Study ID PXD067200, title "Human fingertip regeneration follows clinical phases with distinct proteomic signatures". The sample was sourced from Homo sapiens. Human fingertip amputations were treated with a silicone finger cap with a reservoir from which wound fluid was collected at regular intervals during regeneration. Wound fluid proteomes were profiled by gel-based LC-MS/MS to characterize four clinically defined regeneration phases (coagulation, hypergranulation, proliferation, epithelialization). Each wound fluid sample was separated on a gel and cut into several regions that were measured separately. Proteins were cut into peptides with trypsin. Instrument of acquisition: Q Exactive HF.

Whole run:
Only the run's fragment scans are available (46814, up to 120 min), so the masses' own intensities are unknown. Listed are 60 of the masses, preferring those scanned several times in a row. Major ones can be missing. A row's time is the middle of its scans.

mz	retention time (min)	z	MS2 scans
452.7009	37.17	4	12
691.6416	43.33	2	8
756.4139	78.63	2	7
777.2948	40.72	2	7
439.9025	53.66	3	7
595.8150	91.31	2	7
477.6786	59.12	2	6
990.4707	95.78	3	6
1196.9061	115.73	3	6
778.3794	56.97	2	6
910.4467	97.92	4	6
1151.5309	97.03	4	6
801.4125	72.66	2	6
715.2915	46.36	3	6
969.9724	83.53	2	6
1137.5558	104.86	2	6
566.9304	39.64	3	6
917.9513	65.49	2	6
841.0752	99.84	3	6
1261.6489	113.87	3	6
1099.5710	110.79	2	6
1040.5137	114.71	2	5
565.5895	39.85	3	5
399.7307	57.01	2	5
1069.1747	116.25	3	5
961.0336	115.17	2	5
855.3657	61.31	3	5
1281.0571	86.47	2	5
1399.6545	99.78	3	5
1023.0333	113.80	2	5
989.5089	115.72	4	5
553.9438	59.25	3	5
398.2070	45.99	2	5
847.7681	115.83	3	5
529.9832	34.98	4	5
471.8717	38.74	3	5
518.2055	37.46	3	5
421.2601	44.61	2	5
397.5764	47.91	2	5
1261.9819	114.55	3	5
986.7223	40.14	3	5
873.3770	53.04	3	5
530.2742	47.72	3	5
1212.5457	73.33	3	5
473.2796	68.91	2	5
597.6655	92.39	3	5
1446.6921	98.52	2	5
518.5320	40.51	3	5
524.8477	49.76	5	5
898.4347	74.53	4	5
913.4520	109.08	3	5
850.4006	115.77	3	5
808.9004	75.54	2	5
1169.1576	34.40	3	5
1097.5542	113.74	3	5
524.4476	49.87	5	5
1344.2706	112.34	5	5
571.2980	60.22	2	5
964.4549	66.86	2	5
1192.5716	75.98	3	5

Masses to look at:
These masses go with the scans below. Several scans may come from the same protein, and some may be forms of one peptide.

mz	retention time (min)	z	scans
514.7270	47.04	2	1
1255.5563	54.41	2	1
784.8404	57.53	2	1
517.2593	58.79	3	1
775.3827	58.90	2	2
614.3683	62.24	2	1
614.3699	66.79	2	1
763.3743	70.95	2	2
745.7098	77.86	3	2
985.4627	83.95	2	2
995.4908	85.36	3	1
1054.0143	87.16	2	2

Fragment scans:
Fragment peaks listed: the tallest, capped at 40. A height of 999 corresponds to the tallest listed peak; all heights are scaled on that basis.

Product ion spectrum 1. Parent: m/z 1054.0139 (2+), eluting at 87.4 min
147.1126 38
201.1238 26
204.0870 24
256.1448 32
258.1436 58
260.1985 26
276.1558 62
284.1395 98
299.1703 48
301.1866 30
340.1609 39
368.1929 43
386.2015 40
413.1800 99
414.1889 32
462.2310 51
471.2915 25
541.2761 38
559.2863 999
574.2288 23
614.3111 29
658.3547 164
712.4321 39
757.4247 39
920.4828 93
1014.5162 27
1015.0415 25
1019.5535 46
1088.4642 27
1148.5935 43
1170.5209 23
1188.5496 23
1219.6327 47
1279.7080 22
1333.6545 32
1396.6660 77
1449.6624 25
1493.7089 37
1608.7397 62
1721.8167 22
Assigned peaks: y4 559.2863; y5 658.3547; int PWE 413.1800; int PW 284.1395; y7 920.4828; y2 276.1558; y13 1608.7397; y2-18 258.1436; y3 462.2310; b3 299.1703; y10 1219.6327; y8 1019.5535; y9 1148.5935; b4-18 368.1929; b4 386.2015; y6 757.4247; y1 147.1126; y4-18 541.2761; y12 1493.7089; int PW-28 256.1448; b6 614.3111; b10 1088.4642; int SL 201.1238; b13 1449.6624; b11-17 1170.5209; y14 1721.8167
ID: LGQSLDC[Carbamidomethyl]NAEVYVVPWEK [0.99]
Source protein: Kininogen-1 (KNG1, P01042)

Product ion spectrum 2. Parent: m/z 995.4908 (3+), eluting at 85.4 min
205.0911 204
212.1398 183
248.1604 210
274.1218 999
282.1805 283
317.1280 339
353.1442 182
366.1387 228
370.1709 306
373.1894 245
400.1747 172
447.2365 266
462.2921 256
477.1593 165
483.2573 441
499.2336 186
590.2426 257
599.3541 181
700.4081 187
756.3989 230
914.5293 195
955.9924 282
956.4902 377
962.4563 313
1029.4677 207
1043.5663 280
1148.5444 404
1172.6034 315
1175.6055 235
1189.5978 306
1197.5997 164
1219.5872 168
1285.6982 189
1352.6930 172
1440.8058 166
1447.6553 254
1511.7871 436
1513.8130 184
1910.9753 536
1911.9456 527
Assigned peaks: b2 274.1218; y17 1911.9456; y13 1511.7871; y17(2+) 956.4902; int C[Carbamidomethyl]VG 317.1280; y10 1172.6034; y9 1043.5663; b5 590.2426; y4 462.2921; b3 373.1894; y13(2+) 756.3989; y2 248.1604; y8 914.5293; y11 1285.6982; y5 599.3541; int C[Carbamidomethyl]VGC[Carbamidomethyl] 477.1593
ID: IC[Carbamidomethyl]VGC[Carbamidomethyl]PRDIPTN[Deamidated]SPELEETLTHTITK isolated at M+2 [0.80]; IC[Carbamidomethyl]VGC[Carbamidomethyl]PRDIPTNSPELEETLTHTITK isolated at M+3 [0.05]
A deamidated peptide is hard to tell from a heavier isotope of the unmodified one.
Source protein: Kininogen-1 (KNG1, P01042)

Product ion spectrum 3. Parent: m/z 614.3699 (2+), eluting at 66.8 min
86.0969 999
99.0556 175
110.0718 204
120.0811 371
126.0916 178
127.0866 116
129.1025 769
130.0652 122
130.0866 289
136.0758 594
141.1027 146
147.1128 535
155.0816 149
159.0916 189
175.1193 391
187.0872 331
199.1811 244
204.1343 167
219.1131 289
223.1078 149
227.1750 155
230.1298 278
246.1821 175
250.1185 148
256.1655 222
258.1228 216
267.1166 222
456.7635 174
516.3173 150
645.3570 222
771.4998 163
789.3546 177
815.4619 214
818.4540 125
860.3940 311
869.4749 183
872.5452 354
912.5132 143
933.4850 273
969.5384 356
Assigned peaks: immonium L/I 86.0969; y1-18 129.1025; y1 147.1128; y1-17 130.0866; b7 869.4749; y2 246.1821
ID: LNKLRDELVK [0.30]; ALAAARRQGSVK [0.20]; [Delta:H(2)C(2)]-ELKSQKELVK [0.05]
More than one sequence is compatible with the scan.

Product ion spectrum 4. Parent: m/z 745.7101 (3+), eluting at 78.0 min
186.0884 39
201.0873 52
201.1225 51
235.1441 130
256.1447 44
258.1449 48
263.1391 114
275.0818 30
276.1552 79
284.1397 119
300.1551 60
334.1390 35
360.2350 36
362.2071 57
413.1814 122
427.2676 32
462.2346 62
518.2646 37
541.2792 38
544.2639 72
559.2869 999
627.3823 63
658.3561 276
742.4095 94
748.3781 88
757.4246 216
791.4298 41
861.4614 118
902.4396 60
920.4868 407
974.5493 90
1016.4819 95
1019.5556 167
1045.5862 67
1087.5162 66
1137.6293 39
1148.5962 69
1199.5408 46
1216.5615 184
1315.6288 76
Against scan 1, the neutral mass is about 128.10 Da heavier. Shared peaks include scan 1's y2, y3, y4, y5, y6, y7, y8 and y9. Shifted by that mass: that scan's b3 to 427.2676 (b4 here), b6 to 742.4095 (b7 here), b10 to 1216.5615 (b11 here).
Assigned peaks: y4 559.2869; y7 920.4868; y5 658.3561; y6 757.4246; b11 1216.5615; y8 1019.5556; int VY-28 235.1441; int PWE 413.1814; int PW 284.1397; int VY 263.1391; b9 1016.4819; b7 742.4095; y2 276.1552; b12 1315.6288; b10(2+) 544.2639; y9 1148.5962; b10 1087.5162; b6 627.3823; y3 462.2346; int AEV 300.1551; b8 902.4396; int VYV 362.2071; int AE 201.0873; int SL 201.1225; y2-18 258.1449; b11-17 1199.5408; int PW-28 256.1447; int GQ 186.0884; y4-18 541.2792; b4 427.2676; int C[Carbamidomethyl]N 275.0818
ID: KLGQSLDC[Carbamidomethyl]NAEVYVVPWEK [0.99]
Source protein: Kininogen-1 (KNG1, P01042)

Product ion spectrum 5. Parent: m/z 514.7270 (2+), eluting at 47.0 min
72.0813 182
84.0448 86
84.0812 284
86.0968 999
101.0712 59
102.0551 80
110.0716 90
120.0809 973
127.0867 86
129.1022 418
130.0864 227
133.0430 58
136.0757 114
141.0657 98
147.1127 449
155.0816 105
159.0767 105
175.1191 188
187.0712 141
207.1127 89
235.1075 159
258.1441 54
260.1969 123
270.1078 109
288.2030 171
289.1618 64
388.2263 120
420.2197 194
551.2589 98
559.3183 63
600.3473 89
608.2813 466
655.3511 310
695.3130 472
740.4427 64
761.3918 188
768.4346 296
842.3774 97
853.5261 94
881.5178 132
Assigned peaks: immonium F 120.0809; y7 695.3130; y6 608.2813; y4 420.2197; y1 175.1191; b2 187.0712; a2 159.0767; y5 551.2589; y8 842.3774
ID: ADFSGMSSAR [0.99]
Source protein: Serpin B10 (SERPINB10, P48595)

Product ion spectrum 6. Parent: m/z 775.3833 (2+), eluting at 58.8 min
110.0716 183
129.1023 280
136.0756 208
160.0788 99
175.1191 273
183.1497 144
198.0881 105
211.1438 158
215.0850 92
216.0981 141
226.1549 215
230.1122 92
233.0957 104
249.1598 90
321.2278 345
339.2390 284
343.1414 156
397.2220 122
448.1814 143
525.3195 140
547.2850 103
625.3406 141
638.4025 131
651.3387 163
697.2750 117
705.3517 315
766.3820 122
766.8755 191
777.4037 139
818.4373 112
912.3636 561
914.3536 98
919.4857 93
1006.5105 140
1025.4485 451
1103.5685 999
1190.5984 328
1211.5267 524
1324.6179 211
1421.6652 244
Assigned peaks: y8 912.3636; y10 1211.5267; y9 1025.4485; b3-18 321.2278; b3 339.2390; y1 175.1191; y12 1421.6652; b2 226.1549; y11 1324.6179; p-17(2+) 766.8755; int PI 211.1438; int PI-28 183.1497; int SQ 216.0981; b4 525.3195; b5 638.4025; int PIW 397.2220; p-18(2+) 766.3820; y6 697.2750; int SQ-18 198.0881
ID: KPIWLSQMSC[Carbamidomethyl]SGR [0.99]
Source protein: CD5 antigen-like (CD5L, O43866)

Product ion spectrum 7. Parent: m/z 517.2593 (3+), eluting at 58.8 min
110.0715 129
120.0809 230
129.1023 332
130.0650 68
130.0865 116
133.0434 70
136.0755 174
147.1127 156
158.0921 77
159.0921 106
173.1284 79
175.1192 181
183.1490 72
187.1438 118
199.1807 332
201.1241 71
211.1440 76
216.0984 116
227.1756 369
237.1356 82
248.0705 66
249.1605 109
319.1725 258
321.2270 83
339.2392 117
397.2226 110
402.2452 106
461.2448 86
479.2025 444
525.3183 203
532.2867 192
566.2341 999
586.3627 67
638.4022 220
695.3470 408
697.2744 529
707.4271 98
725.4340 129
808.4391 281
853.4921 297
Same neutral mass as scan 6, in a different charge state and at about the same time. Recurring here: scan 6's b3, b4, b5, y1 and y6.
Assigned peaks: y5 566.2341; y6 697.2744; y4 479.2025; b7 853.4921; y3 319.1725; b5 638.4022; b4 525.3183; y1 175.1192; b6 725.4340; b3 339.2392; int SQ 216.0984; int PIW 397.2226; immonium W 159.0921; b6-18 707.4271; b3-18 321.2270; int LS-28 173.1284; y1-17 158.0921; int PI 211.1440; int PI-28 183.1490; int LS 201.1241; immonium C(cam) 133.0434; int SC[Carbamidomethyl] 248.0705
ID: KPIWLSQMSC[Carbamidomethyl]SGR [0.99]
Source protein: CD5 antigen-like (CD5L, O43866)

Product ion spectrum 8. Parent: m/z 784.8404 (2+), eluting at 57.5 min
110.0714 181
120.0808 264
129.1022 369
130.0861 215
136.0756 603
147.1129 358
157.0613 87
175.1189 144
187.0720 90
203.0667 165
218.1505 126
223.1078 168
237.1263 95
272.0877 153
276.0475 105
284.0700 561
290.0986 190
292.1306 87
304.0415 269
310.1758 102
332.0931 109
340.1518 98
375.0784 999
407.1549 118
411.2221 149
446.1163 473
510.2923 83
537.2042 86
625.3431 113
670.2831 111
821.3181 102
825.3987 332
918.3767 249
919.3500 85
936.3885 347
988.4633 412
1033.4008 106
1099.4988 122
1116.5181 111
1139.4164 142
Assigned peaks: immonium Y 136.0756; y8 988.4633; y1-18 129.1022; y1 147.1129; y7 825.3987; y1-17 130.0861; b3 290.0986; b2 203.0667; b3-18 272.0877; y3 411.2221; y9-17 1099.4988; y9 1116.5181; y2 310.1758; y4 510.2923
ID: SDSYQYGEEVTYK [0.99]
Source protein: Complement factor H (CFH, P08603)

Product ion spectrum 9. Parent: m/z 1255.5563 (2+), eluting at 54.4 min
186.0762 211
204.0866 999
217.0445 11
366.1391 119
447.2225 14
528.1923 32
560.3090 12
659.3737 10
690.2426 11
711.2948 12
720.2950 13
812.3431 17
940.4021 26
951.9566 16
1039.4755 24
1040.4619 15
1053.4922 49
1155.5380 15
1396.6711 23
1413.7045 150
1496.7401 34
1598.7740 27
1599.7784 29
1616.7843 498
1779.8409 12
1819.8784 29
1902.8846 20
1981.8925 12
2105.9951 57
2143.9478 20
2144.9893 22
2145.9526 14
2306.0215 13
Assigned peaks: nothing assigned
ID: none found

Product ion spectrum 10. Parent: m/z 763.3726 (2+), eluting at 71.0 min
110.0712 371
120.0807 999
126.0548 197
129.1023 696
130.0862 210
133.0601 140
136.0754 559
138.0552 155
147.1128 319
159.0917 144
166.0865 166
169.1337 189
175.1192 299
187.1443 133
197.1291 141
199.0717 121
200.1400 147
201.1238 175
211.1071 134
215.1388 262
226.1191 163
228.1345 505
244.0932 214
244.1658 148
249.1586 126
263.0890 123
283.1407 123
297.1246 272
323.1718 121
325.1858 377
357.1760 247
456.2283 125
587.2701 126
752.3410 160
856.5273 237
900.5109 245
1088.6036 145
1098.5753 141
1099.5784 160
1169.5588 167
Assigned peaks: immonium F 120.0807; b2 228.1345; int PVQ 325.1858; y2 297.1246; b3 357.1760; y10 1169.5588; y1 166.0865; y6 752.3410; b10+i 1099.5784; a2 200.1400; b10 1098.5753; b2-17 211.1071; int PVQMM 587.2701; int PVQM 456.2283
ID: INETTSKPVQMMF [0.99]
Source protein: Serpin B10 (SERPINB10, P48595)

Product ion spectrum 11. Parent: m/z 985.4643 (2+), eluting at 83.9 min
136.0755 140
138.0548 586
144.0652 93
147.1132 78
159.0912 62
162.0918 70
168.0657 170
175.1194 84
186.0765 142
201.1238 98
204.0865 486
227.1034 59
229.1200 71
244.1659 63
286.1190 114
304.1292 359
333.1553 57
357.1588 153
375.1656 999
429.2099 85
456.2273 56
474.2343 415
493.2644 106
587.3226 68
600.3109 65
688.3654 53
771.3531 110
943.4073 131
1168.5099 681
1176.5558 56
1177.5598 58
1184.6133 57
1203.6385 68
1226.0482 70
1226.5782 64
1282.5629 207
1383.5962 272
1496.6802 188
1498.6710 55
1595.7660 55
Assigned peaks: b3 375.1656; y11 1168.5099; b4 474.2343; b2 304.1292; y13 1383.5962; y12 1282.5629; y14 1496.6802; b3-18 357.1588; immonium Y 136.0755; y9 943.4073; b2-18 286.1190; y7 771.3531; y5 493.2644; y1 147.1132; a1 162.0918; b5 587.3226; b4-18 456.2273; y15 1595.7660; b6 688.3654
ID: [Acetyl]-FNAVLTNPQGDYDTSTGK [0.85]
Source protein: Complement C1q subcomponent subunit C (C1QC, P02747)

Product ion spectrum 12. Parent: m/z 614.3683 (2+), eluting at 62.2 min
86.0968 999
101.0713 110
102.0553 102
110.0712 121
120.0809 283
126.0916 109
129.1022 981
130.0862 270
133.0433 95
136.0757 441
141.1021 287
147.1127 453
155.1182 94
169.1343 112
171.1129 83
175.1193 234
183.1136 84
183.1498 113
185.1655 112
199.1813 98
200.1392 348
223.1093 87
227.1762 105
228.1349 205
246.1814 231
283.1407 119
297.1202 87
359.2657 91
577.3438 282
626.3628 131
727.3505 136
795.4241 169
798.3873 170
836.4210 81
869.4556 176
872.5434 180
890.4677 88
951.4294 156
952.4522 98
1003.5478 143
Assigned peaks: immonium L/I 86.0968; y1-18 129.1022; y1 147.1127; y1-17 130.0862; y2 246.1814; b7 869.4556; immonium Q 101.0713; immonium E 102.0553; y3 359.2657
ID: [Delta:H(2)C(2)]-ELKSQKELVK [0.20]; ALAAARRQGSVK [0.20]
More than one sequence is compatible with the scan.
Source protein: TBC1 domain family member 2A (TBC1D2, Q9BYX2), if the peptide is right

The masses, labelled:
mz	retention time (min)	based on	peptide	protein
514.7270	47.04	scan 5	ADFSGMSSAR	SERPINB10
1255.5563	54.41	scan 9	unknown	-
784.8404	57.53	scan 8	SDSYQYGEEVTYK	CFH
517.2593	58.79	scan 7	KPIWLSQMSC[Carbamidomethyl]SGR	CD5L
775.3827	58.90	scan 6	KPIWLSQMSC[Carbamidomethyl]SGR	CD5L
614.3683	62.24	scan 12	[Delta:H(2)C(2)]-ELKSQKELVK (only a guess)	TBC1D2, if the peptide is right
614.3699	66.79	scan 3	LNKLRDELVK (only a guess)	-
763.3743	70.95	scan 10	INETTSKPVQMMF	SERPINB10
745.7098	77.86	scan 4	KLGQSLDC[Carbamidomethyl]NAEVYVVPWEK	KNG1
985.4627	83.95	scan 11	[Acetyl]-FNAVLTNPQGDYDTSTGK	C1QC
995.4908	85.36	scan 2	IC[Carbamidomethyl]VGC[Carbamidomethyl]PRDIPTN[Deamidated]SPELEETLTHTITK isolated at M+2 (uncertain)	KNG1
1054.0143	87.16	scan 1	LGQSLDC[Carbamidomethyl]NAEVYVVPWEK	KNG1

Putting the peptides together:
- Scans 1, 2 and 4: 3 peptides of Kininogen-1 (KNG1, P01042). These scans cover residues 263-288 and 344-362 of its 644 residues.
- Scans 5 and 10: 2 peptides of Serpin B10 (SERPINB10, P48595). These scans cover residues 209-221 and 320-329 of its 397 residues.